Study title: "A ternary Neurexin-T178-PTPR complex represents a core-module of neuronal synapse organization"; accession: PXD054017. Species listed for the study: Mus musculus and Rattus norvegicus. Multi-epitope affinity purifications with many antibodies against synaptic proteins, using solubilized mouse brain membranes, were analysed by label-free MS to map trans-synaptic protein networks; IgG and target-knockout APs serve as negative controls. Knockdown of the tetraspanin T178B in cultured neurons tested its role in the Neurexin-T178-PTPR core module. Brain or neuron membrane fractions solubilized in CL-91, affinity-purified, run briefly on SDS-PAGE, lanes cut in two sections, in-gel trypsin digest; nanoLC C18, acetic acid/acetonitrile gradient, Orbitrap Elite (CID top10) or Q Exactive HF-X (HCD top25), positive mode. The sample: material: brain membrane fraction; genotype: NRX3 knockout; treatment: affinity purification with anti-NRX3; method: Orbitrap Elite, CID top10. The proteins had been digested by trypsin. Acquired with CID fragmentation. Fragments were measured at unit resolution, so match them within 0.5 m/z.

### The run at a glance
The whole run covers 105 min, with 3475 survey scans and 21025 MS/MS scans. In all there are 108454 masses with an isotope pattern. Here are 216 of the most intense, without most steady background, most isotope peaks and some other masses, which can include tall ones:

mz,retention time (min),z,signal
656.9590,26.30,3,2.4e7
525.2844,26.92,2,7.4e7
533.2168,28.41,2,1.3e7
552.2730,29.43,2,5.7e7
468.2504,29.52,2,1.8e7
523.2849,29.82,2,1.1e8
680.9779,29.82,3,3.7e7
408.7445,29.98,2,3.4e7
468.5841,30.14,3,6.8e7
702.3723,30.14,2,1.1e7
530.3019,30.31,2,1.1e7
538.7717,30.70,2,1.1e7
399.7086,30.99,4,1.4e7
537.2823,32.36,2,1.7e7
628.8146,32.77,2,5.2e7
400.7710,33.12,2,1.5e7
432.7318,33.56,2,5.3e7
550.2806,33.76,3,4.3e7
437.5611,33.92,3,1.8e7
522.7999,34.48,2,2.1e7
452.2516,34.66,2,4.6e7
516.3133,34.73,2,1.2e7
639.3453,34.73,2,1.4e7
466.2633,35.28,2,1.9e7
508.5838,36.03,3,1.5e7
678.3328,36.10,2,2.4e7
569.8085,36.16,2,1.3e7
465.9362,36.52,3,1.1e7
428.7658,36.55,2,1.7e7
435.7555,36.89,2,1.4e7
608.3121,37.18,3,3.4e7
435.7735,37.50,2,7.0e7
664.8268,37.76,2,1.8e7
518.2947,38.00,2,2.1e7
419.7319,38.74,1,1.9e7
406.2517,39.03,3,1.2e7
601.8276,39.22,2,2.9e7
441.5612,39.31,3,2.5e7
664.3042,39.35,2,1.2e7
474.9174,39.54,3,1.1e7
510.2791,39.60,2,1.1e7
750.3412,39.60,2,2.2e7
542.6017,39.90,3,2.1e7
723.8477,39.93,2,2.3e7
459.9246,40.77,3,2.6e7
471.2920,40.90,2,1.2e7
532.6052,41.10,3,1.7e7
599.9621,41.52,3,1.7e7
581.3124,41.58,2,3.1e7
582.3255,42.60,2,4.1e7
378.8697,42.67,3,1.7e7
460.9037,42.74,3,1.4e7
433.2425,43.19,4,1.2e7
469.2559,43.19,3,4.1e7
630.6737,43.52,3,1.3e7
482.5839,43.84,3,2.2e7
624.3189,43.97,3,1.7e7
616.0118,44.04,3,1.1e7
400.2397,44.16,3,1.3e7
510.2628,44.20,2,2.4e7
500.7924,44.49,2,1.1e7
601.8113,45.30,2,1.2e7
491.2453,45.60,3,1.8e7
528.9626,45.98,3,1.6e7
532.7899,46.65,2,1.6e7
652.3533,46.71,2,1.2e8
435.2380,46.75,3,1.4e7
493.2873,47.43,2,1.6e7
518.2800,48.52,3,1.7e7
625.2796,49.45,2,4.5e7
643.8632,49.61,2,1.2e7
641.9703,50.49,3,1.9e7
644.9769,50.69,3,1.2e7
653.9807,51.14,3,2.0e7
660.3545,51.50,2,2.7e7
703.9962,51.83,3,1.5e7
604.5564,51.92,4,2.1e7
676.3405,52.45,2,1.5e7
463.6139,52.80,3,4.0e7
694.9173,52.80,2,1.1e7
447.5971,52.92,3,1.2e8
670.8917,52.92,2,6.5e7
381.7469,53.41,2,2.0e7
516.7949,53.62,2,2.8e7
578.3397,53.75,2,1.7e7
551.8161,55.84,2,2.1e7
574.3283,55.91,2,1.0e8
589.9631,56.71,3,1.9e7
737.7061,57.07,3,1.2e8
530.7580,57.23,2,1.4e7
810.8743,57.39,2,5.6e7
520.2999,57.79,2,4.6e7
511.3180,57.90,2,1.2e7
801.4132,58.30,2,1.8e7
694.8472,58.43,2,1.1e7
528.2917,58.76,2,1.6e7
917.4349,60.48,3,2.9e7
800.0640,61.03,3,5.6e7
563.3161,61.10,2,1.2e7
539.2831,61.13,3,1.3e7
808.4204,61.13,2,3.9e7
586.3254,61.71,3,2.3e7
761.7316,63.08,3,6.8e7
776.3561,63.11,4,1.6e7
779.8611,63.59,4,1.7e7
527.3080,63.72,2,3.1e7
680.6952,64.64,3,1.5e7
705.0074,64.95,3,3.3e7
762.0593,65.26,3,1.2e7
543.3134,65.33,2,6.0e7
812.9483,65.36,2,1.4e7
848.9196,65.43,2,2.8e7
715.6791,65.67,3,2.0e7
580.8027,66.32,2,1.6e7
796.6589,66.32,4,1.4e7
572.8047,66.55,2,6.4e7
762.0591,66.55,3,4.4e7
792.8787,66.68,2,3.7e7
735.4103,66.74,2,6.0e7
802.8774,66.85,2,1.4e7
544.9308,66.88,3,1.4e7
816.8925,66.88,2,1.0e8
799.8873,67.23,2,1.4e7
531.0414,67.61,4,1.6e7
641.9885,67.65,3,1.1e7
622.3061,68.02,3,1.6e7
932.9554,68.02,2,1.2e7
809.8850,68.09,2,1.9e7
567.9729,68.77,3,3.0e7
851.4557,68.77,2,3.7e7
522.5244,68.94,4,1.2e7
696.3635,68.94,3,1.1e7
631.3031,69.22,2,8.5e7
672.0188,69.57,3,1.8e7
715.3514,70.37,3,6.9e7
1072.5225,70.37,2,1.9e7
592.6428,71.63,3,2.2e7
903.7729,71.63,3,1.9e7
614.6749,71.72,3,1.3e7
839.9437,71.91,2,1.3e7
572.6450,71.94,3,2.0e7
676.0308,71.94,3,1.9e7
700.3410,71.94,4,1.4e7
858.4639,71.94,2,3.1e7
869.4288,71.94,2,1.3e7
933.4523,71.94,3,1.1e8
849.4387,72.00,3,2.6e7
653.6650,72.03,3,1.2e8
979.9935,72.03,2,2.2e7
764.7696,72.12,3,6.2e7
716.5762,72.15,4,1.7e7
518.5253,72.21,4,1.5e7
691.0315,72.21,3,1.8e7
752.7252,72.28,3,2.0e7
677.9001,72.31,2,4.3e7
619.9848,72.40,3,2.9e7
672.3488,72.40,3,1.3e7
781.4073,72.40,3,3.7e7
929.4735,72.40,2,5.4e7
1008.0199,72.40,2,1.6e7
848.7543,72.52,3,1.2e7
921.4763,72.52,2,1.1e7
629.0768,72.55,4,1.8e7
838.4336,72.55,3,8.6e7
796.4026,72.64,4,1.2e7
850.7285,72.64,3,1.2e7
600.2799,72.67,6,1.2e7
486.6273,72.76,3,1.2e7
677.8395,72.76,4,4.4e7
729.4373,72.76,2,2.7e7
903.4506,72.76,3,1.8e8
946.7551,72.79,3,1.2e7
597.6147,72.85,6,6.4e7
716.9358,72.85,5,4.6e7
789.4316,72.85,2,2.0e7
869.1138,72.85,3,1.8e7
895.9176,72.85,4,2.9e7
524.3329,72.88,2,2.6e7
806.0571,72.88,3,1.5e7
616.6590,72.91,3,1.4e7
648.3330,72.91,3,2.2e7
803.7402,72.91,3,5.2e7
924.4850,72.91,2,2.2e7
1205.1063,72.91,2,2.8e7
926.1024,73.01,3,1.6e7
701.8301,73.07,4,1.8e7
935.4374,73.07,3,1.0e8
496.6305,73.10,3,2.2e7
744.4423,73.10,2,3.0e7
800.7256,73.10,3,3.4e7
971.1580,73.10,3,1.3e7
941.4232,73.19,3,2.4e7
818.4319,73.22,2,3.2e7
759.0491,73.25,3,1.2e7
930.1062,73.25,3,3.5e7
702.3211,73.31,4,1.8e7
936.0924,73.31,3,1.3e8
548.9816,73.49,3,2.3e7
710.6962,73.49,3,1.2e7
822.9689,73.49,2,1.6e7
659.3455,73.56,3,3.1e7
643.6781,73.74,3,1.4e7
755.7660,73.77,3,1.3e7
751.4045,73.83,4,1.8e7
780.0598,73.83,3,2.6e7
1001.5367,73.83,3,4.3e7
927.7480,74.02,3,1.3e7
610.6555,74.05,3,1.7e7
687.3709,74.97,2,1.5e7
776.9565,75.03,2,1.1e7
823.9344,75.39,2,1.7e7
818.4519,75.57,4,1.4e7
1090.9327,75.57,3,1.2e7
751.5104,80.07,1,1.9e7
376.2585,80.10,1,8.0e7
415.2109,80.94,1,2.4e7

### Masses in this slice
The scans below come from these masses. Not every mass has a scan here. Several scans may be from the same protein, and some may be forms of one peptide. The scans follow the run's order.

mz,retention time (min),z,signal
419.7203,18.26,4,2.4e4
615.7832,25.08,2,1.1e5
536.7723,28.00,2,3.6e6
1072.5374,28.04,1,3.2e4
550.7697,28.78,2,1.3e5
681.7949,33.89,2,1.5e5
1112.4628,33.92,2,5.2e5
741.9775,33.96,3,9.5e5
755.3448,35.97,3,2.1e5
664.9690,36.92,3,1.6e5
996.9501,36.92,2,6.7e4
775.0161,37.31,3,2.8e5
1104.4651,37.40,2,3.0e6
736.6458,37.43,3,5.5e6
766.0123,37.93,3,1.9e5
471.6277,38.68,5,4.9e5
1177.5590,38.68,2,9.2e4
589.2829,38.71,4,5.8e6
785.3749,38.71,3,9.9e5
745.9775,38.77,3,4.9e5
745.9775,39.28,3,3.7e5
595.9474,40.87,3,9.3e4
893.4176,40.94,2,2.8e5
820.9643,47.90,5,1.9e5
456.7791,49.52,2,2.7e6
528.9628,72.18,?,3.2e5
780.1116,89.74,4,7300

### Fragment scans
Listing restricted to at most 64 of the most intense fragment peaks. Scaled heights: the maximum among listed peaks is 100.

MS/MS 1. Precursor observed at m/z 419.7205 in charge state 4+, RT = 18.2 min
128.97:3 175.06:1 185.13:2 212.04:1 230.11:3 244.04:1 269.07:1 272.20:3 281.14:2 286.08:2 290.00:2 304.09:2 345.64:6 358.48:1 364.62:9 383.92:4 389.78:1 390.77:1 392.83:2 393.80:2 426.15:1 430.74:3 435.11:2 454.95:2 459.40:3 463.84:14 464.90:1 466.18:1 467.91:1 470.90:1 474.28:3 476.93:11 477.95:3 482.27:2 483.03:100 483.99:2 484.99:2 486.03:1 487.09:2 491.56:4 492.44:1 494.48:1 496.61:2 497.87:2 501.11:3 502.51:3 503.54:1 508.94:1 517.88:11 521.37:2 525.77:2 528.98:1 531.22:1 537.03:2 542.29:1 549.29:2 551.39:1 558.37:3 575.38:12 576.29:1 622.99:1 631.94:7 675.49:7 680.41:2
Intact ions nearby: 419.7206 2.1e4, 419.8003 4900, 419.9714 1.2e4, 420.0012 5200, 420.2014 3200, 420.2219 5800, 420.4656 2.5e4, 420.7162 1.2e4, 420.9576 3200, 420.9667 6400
Fragment matches: 230.11 [b2], 281.14 [y4++], 286.08 [y2-H2O], 474.28 [y7++], 476.93 [y12-H2O+++], 483.03 [y12+++], 517.88 [y8++], 558.37 [b10++], 575.38 [y9++], 631.94 [y10++], 675.49 [y11++]
Best hit: TKPSLDSTREEKER, 99%

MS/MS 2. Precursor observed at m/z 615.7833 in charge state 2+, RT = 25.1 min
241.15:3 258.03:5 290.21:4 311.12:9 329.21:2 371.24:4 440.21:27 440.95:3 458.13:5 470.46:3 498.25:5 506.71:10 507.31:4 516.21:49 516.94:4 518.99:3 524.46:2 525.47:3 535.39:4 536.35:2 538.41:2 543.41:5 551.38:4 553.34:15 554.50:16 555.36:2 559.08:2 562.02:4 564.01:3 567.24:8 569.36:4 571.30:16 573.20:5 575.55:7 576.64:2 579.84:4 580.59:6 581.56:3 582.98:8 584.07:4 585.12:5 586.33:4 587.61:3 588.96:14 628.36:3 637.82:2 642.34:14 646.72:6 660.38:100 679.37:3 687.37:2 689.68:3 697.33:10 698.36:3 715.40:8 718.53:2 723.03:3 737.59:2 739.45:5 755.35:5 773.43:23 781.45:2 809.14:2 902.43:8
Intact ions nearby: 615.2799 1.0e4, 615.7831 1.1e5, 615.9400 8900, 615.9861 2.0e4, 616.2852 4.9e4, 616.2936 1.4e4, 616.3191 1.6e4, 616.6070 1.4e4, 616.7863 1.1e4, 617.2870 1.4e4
Fragment matches: 290.21 [y2], 311.12 [b3-H2O], 329.21 [b3], 440.21 [b4-H2O], 458.13 [b4], 498.25 [y4-H2O], 516.21 [y4], 553.34 [b5-H2O], 571.30 [b5], 628.36 [b6], 642.34 [y6-H2O], 660.38 [y6], 687.37 [a7], 697.33 [b7-H2O], 715.40 [b7], 755.35 [y7-H2O], 773.43 [y7], 902.43 [y8]
Best hit: EAQELGSPEDR, 99%

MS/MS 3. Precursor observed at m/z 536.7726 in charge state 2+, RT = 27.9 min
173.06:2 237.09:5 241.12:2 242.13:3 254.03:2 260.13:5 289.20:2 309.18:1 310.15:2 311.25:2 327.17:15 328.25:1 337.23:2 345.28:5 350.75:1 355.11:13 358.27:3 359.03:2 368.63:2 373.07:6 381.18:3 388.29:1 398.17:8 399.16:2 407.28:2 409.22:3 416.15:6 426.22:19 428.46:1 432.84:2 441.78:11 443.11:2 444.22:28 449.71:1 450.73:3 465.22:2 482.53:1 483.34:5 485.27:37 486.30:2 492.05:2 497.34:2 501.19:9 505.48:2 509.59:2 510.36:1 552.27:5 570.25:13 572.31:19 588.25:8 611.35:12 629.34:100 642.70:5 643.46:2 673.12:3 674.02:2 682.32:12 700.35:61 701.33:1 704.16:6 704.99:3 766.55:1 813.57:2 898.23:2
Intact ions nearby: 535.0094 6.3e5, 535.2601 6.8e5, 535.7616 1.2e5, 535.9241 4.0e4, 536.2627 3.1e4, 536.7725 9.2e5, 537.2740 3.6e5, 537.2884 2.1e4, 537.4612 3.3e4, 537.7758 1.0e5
Fragment matches: 242.13 [b3-H2O], 260.13 [b3], 289.20 [y2], 345.28 [a4], 355.11 [b4-H2O], 373.07 [b4], 426.22 [b5-H2O], 441.78 [y9-H2O++], 444.22 [b5], 450.73 [y9++], 483.34 [b6-H2O], 485.27 [y4], 486.30 [y4 13C], 501.19 [b6], 570.25 [b7-H2O], 572.31 [y5], 588.25 [b7], 611.35 [y6-H2O], 629.34 [y6], 682.32 [y7-H2O], 700.35 [y7], 701.33 [y7 13C], 813.57 [y8]
Best hit: GDSLAGSPVNR, 99%

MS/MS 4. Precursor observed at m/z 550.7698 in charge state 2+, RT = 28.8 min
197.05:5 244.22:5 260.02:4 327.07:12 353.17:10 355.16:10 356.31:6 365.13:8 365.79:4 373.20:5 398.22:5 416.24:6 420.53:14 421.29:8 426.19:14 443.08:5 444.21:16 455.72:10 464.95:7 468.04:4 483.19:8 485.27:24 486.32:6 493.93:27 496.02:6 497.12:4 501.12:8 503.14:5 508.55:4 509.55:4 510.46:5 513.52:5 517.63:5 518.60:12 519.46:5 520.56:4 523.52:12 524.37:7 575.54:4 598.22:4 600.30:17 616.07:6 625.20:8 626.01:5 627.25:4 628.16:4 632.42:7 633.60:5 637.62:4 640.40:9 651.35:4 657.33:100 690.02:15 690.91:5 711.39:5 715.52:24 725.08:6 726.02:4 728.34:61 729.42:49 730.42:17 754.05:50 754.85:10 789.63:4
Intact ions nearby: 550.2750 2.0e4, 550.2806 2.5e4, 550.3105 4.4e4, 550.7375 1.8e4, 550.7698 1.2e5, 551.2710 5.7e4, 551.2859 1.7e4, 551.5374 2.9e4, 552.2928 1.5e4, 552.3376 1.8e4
Against scan 3, the neutral mass is about 27.99 Da heavier. The peaks in common include that scan's b3, b4, b5 and y4. Moved by the same mass: scan 3's y5 to 600.30, y6 to 657.33, y7 to 728.34.
Fragment matches: 260.02 [b3], 355.16 [b4-H2O], 365.13 [y7++], 373.20 [b4], 416.24 [a5], 426.19 [b5-H2O], 444.21 [b5], 483.19 [b6-H2O], 485.27 [y4], 486.32 [y4 13C], 598.22 [b7-H2O], 600.30 [y5], 657.33 [y6], 711.39 [y7-NH3], 728.34 [y7]
Best hit: GDSLAGS[+27.9949]PVNR, 90%

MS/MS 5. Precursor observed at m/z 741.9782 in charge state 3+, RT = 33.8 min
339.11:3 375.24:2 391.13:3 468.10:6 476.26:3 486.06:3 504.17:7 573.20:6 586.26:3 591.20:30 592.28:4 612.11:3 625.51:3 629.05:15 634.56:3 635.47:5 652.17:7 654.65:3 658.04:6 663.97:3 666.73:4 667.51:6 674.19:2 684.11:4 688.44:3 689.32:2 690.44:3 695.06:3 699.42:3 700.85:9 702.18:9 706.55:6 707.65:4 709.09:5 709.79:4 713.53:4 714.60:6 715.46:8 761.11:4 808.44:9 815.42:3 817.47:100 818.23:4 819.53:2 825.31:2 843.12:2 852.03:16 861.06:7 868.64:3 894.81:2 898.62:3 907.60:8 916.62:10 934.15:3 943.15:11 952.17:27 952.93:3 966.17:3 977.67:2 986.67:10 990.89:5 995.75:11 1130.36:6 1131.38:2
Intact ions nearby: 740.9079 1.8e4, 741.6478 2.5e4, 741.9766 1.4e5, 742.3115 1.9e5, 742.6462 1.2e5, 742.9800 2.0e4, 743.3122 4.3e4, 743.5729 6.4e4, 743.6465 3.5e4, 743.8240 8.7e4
Fragment matches: 391.13 [b3], 504.17 [b4], 591.20 [y6], 592.28 [y6 13C], 702.18 [y7-H2O or a6], 715.46 [b12-H2O++], 808.44 [b14-H2O++], 817.47 [b14++], 852.03 [y16-H2O++], 861.06 [y16++], 907.60 [b16-H2O++], 916.62 [b16++], 943.15 [b17-H2O++], 952.17 [b17++], 986.67 [b18-H2O++], 995.75 [b18++]
Best hit: M[+15.9949]QDIPEETESRDGEPTASES, 90%

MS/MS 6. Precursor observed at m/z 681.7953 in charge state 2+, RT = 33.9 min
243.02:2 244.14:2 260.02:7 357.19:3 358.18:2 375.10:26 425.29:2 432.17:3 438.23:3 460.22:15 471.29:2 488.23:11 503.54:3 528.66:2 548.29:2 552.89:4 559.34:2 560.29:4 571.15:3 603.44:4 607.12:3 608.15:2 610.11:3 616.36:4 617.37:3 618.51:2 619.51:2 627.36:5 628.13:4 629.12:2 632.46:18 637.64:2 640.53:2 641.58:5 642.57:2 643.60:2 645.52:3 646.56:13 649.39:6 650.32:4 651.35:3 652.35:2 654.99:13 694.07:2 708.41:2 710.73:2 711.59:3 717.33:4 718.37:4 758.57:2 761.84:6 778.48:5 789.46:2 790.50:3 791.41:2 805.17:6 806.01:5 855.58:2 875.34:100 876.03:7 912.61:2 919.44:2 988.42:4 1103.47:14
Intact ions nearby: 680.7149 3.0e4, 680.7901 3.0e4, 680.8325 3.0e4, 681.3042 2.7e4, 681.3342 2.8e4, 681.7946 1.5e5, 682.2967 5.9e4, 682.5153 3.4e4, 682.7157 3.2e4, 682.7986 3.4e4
Fragment matches: 243.02 [b2-NH3], 260.02 [b2], 357.19 [b3-H2O], 375.10 [b3], 460.22 [a4], 471.29 [b4-NH3], 488.23 [b4], 875.34 [y7], 988.42 [y8], 1103.47 [y9]
Best hit: MQDIPEETES[+27.9949]R, 50%; or MQDIPEET[+27.9949]ESR, 35%

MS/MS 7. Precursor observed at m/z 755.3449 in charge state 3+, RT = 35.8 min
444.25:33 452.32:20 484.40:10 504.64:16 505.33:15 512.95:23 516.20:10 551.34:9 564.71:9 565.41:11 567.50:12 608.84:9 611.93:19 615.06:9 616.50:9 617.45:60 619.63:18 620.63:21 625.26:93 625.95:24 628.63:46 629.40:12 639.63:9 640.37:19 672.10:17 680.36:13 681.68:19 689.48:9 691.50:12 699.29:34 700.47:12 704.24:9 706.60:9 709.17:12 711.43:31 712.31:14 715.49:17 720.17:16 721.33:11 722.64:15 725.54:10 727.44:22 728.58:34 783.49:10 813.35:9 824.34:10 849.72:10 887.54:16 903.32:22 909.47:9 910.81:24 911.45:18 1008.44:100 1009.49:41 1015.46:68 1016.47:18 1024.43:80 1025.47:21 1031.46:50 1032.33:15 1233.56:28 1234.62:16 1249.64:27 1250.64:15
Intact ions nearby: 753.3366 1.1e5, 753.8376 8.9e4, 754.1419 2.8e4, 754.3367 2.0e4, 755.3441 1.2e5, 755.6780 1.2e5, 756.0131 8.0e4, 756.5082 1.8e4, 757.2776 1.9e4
Fragment matches: 444.25 [b4], 452.32 [b9++], 516.20 [b10++], 551.34 [y5], 564.71 [b11++], 617.45 [y11++], 628.63 [b12++], 699.29 [b7], 700.47 [b7 13C], 711.43 [y6], 712.31 [y6 13C], 783.49 [y14++], 824.34 [y7], 903.32 [b9], 910.81 [y17++], 911.45 [y8], 1008.44 [y9], 1009.49 [y9 13C], 1031.46 [b10], 1032.33 [b10 13C], 1233.56 [y11], 1234.62 [y11 13C]
Best hit: DRTAPSAGM[+15.9949]QPQPSLC[+57.0215]SSAMR, 98%

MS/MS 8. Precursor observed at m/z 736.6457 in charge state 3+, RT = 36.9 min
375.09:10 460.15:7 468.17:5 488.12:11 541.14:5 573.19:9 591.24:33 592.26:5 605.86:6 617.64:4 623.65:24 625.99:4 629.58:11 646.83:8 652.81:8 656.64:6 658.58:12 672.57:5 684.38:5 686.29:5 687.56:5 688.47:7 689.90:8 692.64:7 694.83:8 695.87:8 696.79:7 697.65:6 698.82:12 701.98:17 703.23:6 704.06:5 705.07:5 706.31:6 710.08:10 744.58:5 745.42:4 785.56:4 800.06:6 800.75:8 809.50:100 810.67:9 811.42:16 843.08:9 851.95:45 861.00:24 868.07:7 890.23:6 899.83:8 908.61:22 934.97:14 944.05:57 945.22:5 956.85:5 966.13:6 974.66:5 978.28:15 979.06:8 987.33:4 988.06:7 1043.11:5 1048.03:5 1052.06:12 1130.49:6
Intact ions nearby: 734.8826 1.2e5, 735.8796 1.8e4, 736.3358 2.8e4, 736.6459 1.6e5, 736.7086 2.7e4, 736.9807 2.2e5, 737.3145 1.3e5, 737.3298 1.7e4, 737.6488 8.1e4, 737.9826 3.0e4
Compared with scan 5, the neutral mass is about 16.00 Da lighter. The peaks in common include that scan's y6 and y16++. Moved by the same mass, divided by the ion's charge: that scan's b3 to 375.09, b4 to 488.12, b14++ to 809.50, b17++ to 944.05, b18++ to 987.33.
Fragment matches: 375.09 [b3], 488.12 [b4], 573.19 [y6-H2O], 591.24 [y6], 592.26 [y6 13C], 623.65 [y12-H2O++], 658.58 [b11++], 809.50 [b14++], 843.08 [b7], 851.95 [y16-H2O++], 861.00 [y16++], 908.61 [b16++ or y17-H2O++], 934.97 [b17-H2O++], 944.05 [b17++], 978.28 [b18-H2O++], 987.33 [b18++], 1052.06 [b19++]
Best hit: MQDIPEETESRDGEPTASES, 99%

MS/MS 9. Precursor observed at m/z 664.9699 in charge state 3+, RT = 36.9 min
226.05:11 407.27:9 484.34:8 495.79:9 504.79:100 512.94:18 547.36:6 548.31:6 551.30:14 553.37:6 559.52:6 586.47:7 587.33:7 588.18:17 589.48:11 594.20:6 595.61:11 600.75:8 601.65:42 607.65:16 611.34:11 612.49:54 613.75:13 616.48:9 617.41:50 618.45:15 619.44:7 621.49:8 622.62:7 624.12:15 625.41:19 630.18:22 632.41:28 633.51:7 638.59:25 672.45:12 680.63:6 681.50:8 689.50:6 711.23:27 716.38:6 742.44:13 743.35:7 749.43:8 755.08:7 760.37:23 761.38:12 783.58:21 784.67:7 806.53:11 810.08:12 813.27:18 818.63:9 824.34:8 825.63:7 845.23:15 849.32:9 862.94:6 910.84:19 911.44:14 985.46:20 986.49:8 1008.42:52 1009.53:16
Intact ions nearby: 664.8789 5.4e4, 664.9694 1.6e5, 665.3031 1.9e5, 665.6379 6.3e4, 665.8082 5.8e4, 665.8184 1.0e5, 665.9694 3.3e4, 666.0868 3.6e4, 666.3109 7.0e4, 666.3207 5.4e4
Compared with scan 7, this peptide measures about 271.12 Da lighter. The peaks in common include scan 7's y5, y6, y7, y8, y9, y11++, y14++ and y17++. Shifted by that mass: scan 7's b9 to 632.41 (b7 here), b10 to 760.37 (b8 here).
Fragment matches: 484.34 [b10-H2O++], 495.79 [y9-H2O++], 504.79 [y9++], 551.30 [y5], 617.41 [y11++], 632.41 [b7], 633.51 [b7 13C], 672.45 [y12-H2O++], 681.50 [y12++], 711.23 [y6], 742.44 [b8-H2O], 755.08 [y13++], 760.37 [b8], 761.38 [b8 13C], 783.58 [y14++], 810.08 [y15-H2O++], 824.34 [y7], 910.84 [y17++], 911.44 [y8], 985.46 [b10], 986.49 [b10 13C], 1008.42 [y9], 1009.53 [y9 13C]
Best hit: TAPSAGM[+15.9949]QPQPSLC[+57.0215]SSAMR, 99%

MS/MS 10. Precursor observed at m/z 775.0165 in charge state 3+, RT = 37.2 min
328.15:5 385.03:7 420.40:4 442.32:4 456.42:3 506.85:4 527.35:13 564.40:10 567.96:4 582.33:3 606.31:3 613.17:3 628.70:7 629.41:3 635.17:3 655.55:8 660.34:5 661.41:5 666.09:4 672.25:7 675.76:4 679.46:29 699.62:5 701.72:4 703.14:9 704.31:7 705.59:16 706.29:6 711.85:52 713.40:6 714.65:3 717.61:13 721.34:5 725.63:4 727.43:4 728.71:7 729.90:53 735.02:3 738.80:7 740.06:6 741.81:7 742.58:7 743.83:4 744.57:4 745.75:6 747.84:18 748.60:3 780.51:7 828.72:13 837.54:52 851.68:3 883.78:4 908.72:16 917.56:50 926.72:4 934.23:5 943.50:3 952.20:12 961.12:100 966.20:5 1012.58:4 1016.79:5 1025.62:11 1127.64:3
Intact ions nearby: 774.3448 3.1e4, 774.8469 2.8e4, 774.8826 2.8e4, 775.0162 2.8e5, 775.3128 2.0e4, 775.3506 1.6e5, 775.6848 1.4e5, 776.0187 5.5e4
Fragment matches: 456.42 [y4], 527.35 [y5], 564.40 [y10++], 655.55 [y6], 679.46 [y12++], 711.85 [b13-H2O++ or y19-H2O+++], 729.90 [y13++], 780.51 [y14++], 828.72 [y15-H2O++], 837.54 [y15++], 908.72 [y16-H2O++], 917.56 [y16++], 952.20 [y17-H2O++], 961.12 [y17++], 1012.58 [y9], 1025.62 [y18++], 1127.64 [y10]
Best hit: [+27.9949]-GSTESC[+57.0215]NTTTEDEDLKAAPLR, 35%; or GS[+27.9949]TESC[+57.0215]NTTTEDEDLKAAPLR, 30%; or GST[+27.9949]ESC[+57.0215]NTTTEDEDLKAAPLR, 20%

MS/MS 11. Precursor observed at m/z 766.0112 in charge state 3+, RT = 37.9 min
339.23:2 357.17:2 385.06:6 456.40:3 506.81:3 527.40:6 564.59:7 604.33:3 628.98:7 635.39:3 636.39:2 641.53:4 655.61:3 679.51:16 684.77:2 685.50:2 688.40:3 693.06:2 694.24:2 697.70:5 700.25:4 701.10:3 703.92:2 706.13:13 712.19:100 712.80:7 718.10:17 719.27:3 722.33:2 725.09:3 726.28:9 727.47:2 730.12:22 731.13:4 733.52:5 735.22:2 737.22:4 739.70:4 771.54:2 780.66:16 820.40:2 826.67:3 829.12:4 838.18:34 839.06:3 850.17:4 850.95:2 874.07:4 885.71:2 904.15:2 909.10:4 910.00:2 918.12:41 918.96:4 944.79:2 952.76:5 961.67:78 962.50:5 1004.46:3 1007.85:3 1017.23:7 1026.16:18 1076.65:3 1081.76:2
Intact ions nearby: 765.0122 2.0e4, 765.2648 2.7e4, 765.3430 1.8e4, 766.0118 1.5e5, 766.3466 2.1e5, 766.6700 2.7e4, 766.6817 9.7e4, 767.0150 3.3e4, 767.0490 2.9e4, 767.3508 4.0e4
Fragment matches: 527.40 [y5], 679.51 [y12++], 712.19 [y19-H2O+++], 718.10 [y19+++], 730.12 [y13++], 737.22 [b7], 780.66 [y14++], 838.18 [b8 or y15++], 918.12 [y16++], 961.67 [y17++], 1026.16 [y18++]
Best hit: GSTESC[+57.0215]N[+0.9840]TTTEDEDLKAAPLR, 95%

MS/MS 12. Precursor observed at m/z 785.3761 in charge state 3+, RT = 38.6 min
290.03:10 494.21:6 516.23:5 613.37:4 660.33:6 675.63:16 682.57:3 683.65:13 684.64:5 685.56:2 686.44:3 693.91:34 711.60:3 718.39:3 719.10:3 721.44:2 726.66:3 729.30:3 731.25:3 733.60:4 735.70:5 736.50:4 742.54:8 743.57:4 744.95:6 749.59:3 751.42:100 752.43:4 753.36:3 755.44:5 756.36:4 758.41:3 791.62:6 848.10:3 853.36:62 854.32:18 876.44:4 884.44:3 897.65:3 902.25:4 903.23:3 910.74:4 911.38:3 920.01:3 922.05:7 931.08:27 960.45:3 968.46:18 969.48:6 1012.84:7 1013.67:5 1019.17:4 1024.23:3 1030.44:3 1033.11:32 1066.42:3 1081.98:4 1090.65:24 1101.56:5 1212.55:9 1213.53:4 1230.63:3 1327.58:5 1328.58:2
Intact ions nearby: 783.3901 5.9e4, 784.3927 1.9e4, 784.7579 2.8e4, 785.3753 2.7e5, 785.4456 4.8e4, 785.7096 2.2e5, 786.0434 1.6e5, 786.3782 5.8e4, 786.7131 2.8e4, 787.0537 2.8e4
Relative to scan 2, the neutral mass is about 1123.55 Da heavier. The peaks in common include that scan's y2, y4, y6 and y8.
Fragment matches: 290.03 [y2], 494.21 [b4], 516.23 [y4], 660.33 [y6], 693.91 [y12++], 742.54 [y13-H2O++], 751.42 [y13++], 755.44 [y7-H2O], 848.10 [b14++], 853.36 [b7], 854.32 [b7 13C], 876.44 [b15++], 884.44 [y8-H2O], 902.25 [y8], 903.23 [y8 13C], 920.01 [b16++], 931.08 [y16++], 968.46 [b8 or b17++], 1030.44 [y9], 1033.11 [b18++], 1090.65 [b19++], 1101.56 [y10], 1212.55 [y11-H2O], 1213.53 [y11-H2O 13C], 1230.63 [y11]
Best hit: SLHRPFDDREAQELGSPEDR, 99%

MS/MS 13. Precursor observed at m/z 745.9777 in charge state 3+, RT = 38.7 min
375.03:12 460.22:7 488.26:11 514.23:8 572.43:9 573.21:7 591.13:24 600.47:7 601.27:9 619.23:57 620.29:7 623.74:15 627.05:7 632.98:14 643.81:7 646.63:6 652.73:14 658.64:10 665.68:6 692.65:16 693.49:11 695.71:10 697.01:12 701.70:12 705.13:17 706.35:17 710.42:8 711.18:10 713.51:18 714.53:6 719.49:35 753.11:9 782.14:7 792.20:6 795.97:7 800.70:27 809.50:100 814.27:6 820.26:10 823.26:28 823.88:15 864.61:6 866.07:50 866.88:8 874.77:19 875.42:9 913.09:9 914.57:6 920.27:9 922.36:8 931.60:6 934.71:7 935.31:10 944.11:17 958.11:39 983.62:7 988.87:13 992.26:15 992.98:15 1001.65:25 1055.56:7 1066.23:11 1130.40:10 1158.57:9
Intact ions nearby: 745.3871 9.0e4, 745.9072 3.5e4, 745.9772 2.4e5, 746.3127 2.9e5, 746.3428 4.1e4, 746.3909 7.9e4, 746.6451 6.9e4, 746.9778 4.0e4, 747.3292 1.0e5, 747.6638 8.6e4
Relative to scan 8, this peptide measures about 28.00 Da heavier. Recurring here: that scan's b3, b4, b11++ and b14++. Shifted by that mass, divided by the ion's charge: scan 8's b17++ to 958.11, b18++ to 1001.65, b19++ to 1066.23, y6 to 619.23, y16++ to 874.77.
Fragment matches: 375.03 [b3], 460.22 [a4], 488.26 [b4], 601.27 [y6-H2O], 619.23 [y6], 620.29 [y6 13C], 646.63 [y12++], 658.64 [b11++], 809.50 [b14++], 866.07 [y16-H2O++], 874.77 [y16++], 920.27 [y9], 931.60 [y17++], 958.11 [b17++], 988.87 [y18++], 1001.65 [b18++], 1066.23 [b19++]
Best hit: MQDIPEETESRDGEPT[+27.9949]ASES, 65%; or MQDIPEETES[+27.9949]RDGEPTASES, 10%

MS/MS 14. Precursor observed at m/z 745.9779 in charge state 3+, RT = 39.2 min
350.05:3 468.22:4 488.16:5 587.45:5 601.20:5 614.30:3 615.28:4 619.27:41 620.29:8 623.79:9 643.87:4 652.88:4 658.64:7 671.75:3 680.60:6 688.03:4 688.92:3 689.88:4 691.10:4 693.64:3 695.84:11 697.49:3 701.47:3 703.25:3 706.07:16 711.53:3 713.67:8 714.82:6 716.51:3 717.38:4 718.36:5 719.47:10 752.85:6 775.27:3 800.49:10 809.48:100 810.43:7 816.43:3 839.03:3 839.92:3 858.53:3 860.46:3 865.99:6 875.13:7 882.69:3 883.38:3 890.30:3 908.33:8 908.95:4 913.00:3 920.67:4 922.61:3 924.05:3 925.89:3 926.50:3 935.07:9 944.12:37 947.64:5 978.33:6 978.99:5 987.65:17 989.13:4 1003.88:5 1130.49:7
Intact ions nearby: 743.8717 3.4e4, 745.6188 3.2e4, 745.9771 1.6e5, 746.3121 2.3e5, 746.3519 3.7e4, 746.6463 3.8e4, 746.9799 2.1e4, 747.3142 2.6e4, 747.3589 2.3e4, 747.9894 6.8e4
Against scan 8, the neutral mass is about 28.00 Da heavier. The peaks in common include that scan's b4, b14++, b17++ and b18++. Moved by the same mass: scan 8's y6 to 619.27.
Fragment matches: 350.05 [y3], 488.16 [b4], 619.27 [y6], 620.29 [y6 13C], 800.49 [b14-H2O++], 809.48 [b14++], 935.07 [b17-H2O++], 944.12 [b17++], 987.65 [b18++]
Best hit: MQDIPEETESRDGEPTASES[+27.9949], 75%; or MQDIPEETESRDGEPTAS[+27.9949]ES, 10%

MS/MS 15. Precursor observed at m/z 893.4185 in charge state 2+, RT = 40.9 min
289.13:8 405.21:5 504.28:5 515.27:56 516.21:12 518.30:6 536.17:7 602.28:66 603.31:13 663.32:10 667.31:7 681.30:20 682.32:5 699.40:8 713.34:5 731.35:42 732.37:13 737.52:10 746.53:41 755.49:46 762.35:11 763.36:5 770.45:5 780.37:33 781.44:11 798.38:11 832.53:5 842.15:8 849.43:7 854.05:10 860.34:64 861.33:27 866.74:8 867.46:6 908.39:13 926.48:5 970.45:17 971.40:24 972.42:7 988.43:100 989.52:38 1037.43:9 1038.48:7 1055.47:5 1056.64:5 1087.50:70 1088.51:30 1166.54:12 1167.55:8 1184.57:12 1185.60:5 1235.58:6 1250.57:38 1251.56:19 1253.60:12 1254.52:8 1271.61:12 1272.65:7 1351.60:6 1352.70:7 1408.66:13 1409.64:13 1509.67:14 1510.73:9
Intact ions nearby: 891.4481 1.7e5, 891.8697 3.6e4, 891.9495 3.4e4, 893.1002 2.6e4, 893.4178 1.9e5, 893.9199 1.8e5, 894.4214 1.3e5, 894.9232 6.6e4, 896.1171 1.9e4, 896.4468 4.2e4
Fragment matches: 289.13 [y3], 515.27 [y5], 516.21 [y5 13C], 518.30 [b5-H2O], 536.17 [b5], 602.28 [y6], 603.31 [y6 13C], 667.31 [y12-H2O++], 681.30 [b6-H2O], 699.40 [b6], 713.34 [y7-H2O], 731.35 [y7], 732.37 [y7 13C], 746.53 [y14-H2O++], 755.49 [y14++], 770.45 [a7], 780.37 [b7-H2O], 781.44 [b7-H2O 13C], 798.38 [b7], 860.34 [y8], 861.33 [y8 13C], 908.39 [b8-H2O], 926.48 [b8], 970.45 [y9-H2O], 971.40 [y9-NH3], 972.42 [y9-NH3 13C], 988.43 [y9], 989.52 [y9 13C], 1037.43 [b9-H2O], 1055.47 [b9], 1087.50 [y10], 1088.51 [y10 13C], 1166.54 [b10-H2O], 1184.57 [b10], 1185.60 [b10 13C], 1250.57 [y11], 1251.56 [y11 13C], 1253.60 [b11-H2O], 1271.61 [b11], 1272.65 [b11 13C], 1408.66 [y13], 1409.64 [y13 13C], 1509.67 [y14], 1510.73 [y14 13C]
Best hit: YLTGTYVQEESPEGGR, 99%

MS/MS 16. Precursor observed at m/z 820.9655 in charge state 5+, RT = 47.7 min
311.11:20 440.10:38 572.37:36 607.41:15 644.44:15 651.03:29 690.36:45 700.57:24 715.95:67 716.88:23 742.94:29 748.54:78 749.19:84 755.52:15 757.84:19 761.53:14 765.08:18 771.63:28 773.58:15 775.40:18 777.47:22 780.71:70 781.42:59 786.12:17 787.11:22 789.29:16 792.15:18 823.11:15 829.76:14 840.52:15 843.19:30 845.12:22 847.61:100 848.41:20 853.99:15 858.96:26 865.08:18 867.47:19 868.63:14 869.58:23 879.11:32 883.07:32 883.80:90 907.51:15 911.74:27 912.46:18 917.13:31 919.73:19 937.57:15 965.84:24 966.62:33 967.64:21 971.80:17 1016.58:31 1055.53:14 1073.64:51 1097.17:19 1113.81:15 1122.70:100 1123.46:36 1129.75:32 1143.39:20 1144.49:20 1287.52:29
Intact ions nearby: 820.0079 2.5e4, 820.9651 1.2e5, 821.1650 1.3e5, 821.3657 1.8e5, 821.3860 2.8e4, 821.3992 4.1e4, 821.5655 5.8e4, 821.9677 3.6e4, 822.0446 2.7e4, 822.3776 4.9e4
Fragment matches: 311.11 [b3-H2O], 440.10 [b4-H2O], 651.03 [y11++], 690.36 [y6], 700.57 [y12++], 765.08 [y13++], 845.12 [y15-H3PO4++ or y23+++], 883.80 [y24+++], 917.13 [y17-H3PO4++], 937.57 [y16++], 1016.58 [y18++], 1073.64 [y20-H3PO4++ or y19++], 1122.70 [y20++], 1129.75 [y30+++], 1287.52 [b24++]
Best hit: EAQELGSPEDRLQDSSDPDTGSEEEVSSRLS[+79.9663]PPHSPR, 50%; or EAQELGSPEDRLQDSSDPDTGSEEEVSS[+79.9663]RLSPPHSPR, 20%; or EAQELGSPEDRLQDSSDPDTGSEEEVS[+79.9663]SRLSPPHSPR, 15%

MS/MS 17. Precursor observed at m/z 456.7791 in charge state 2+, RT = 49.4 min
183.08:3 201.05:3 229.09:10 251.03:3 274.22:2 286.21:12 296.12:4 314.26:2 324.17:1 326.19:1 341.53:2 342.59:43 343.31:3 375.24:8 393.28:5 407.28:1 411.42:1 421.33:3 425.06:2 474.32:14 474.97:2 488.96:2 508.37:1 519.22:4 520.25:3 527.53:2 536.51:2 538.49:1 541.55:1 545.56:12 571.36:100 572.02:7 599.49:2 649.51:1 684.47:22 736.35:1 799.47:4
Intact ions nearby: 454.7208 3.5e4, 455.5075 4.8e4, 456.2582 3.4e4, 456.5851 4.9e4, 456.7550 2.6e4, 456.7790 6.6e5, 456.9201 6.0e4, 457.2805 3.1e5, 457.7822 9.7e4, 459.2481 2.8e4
Fragment matches: 201.05 [a2], 229.09 [b2], 274.22 [y2], 286.21 [y5++], 342.59 [y6++], 375.24 [y3], 421.33 [b4-H2O], 474.32 [y4], 571.36 [y5], 684.47 [y6], 799.47 [y7]
Best hit: LDLPVTVR, 99%

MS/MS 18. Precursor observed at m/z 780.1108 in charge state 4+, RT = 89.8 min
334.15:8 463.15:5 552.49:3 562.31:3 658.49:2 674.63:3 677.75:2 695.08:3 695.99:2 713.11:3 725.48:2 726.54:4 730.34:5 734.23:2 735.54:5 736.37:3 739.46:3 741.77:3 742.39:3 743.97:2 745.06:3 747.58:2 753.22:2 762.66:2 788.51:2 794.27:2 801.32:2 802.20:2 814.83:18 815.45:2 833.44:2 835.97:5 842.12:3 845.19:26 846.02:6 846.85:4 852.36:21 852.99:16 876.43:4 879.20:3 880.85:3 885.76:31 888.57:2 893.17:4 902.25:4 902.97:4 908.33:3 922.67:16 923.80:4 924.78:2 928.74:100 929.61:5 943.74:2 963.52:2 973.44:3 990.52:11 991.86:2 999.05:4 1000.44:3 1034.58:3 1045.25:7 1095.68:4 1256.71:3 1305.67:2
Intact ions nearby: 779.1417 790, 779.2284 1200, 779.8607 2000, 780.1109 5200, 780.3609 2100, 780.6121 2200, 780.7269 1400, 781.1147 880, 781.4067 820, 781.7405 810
Fragment matches: -
Best hit: unassigned

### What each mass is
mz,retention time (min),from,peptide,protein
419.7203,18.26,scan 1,TKPSLDSTREEKER,Agap1
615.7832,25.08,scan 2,EAQELGSPEDR,Arhgef2
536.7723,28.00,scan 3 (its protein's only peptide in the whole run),GDSLAGSPVNR,Cnnm1 (rests on one peptide)
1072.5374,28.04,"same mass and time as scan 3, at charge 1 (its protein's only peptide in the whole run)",GDSLAGSPVNR,Cnnm1 (rests on one peptide)
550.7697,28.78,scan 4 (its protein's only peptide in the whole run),GDSLAGS[+27.9949]PVNR,Cnnm1 (rests on one peptide)
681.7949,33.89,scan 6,MQDIPEETES[+27.9949]R (site uncertain),Arhgef2
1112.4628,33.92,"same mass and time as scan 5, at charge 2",M[+15.9949]QDIPEETESRDGEPTASES,Arhgef2
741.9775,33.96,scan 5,M[+15.9949]QDIPEETESRDGEPTASES,Arhgef2
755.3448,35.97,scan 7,DRTAPSAGM[+15.9949]QPQPSLC[+57.0215]SSAMR,Camk2g
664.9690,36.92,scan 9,TAPSAGM[+15.9949]QPQPSLC[+57.0215]SSAMR,Camk2g
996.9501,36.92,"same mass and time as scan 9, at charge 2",TAPSAGM[+15.9949]QPQPSLC[+57.0215]SSAMR,Camk2g
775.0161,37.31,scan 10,[+27.9949]-GSTESC[+57.0215]NTTTEDEDLKAAPLR (site uncertain),Camk2g
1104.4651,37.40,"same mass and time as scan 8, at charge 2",MQDIPEETESRDGEPTASES,Arhgef2
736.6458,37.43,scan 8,MQDIPEETESRDGEPTASES,Arhgef2
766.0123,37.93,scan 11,GSTESC[+57.0215]N[+0.9840]TTTEDEDLKAAPLR,Camk2g
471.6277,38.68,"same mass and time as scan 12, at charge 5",SLHRPFDDREAQELGSPEDR,Arhgef2
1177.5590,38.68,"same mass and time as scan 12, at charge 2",SLHRPFDDREAQELGSPEDR,Arhgef2
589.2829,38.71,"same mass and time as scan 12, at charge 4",SLHRPFDDREAQELGSPEDR,Arhgef2
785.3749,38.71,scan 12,SLHRPFDDREAQELGSPEDR,Arhgef2
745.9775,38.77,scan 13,MQDIPEETESRDGEPT[+27.9949]ASES (uncertain),"Arhgef2, if the peptide is right"
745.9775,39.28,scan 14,MQDIPEETESRDGEPTASES[+27.9949] (site uncertain),Arhgef2
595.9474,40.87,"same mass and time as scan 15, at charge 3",YLTGTYVQEESPEGGR,Agap1 (or a close relative)
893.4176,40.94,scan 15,YLTGTYVQEESPEGGR,Agap1 (or a close relative)
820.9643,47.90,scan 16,EAQELGSPEDRLQDSSDPDTGSEEEVSSRLS[+79.9663]PPHSPR (site uncertain),Arhgef2
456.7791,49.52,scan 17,LDLPVTVR,Arhgef2
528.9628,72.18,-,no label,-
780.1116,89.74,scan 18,no label,-

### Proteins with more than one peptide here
- Scans 1 and 15: 2 peptides of Arf-GAP with GTPase, ANK repeat and PH domain-containing protein 1 (Agap1, Q8BXK8, Mus musculus). These scans cover residues 91-106 and 697-710 of its 857 residues. 1 of the peptides could also come from a close relative.
- Scans 2, 5, 6, 8, 12, 14, 16 and 17: 6 peptides of Rho guanine nucleotide exchange factor 2 (Arhgef2, Q60875, Mus musculus). These scans cover residues 908-961 and 966-985 of its 985 residues. Scan 13 may belong here too.
- Scans 7, 9, 10 and 11: 3 peptides of calcium/calmodulin-dependent protein kinase (Camk2g, A0A2I3BQP6, Mus musculus). These scans cover residues 378-398 and 413-433 of its 565 residues.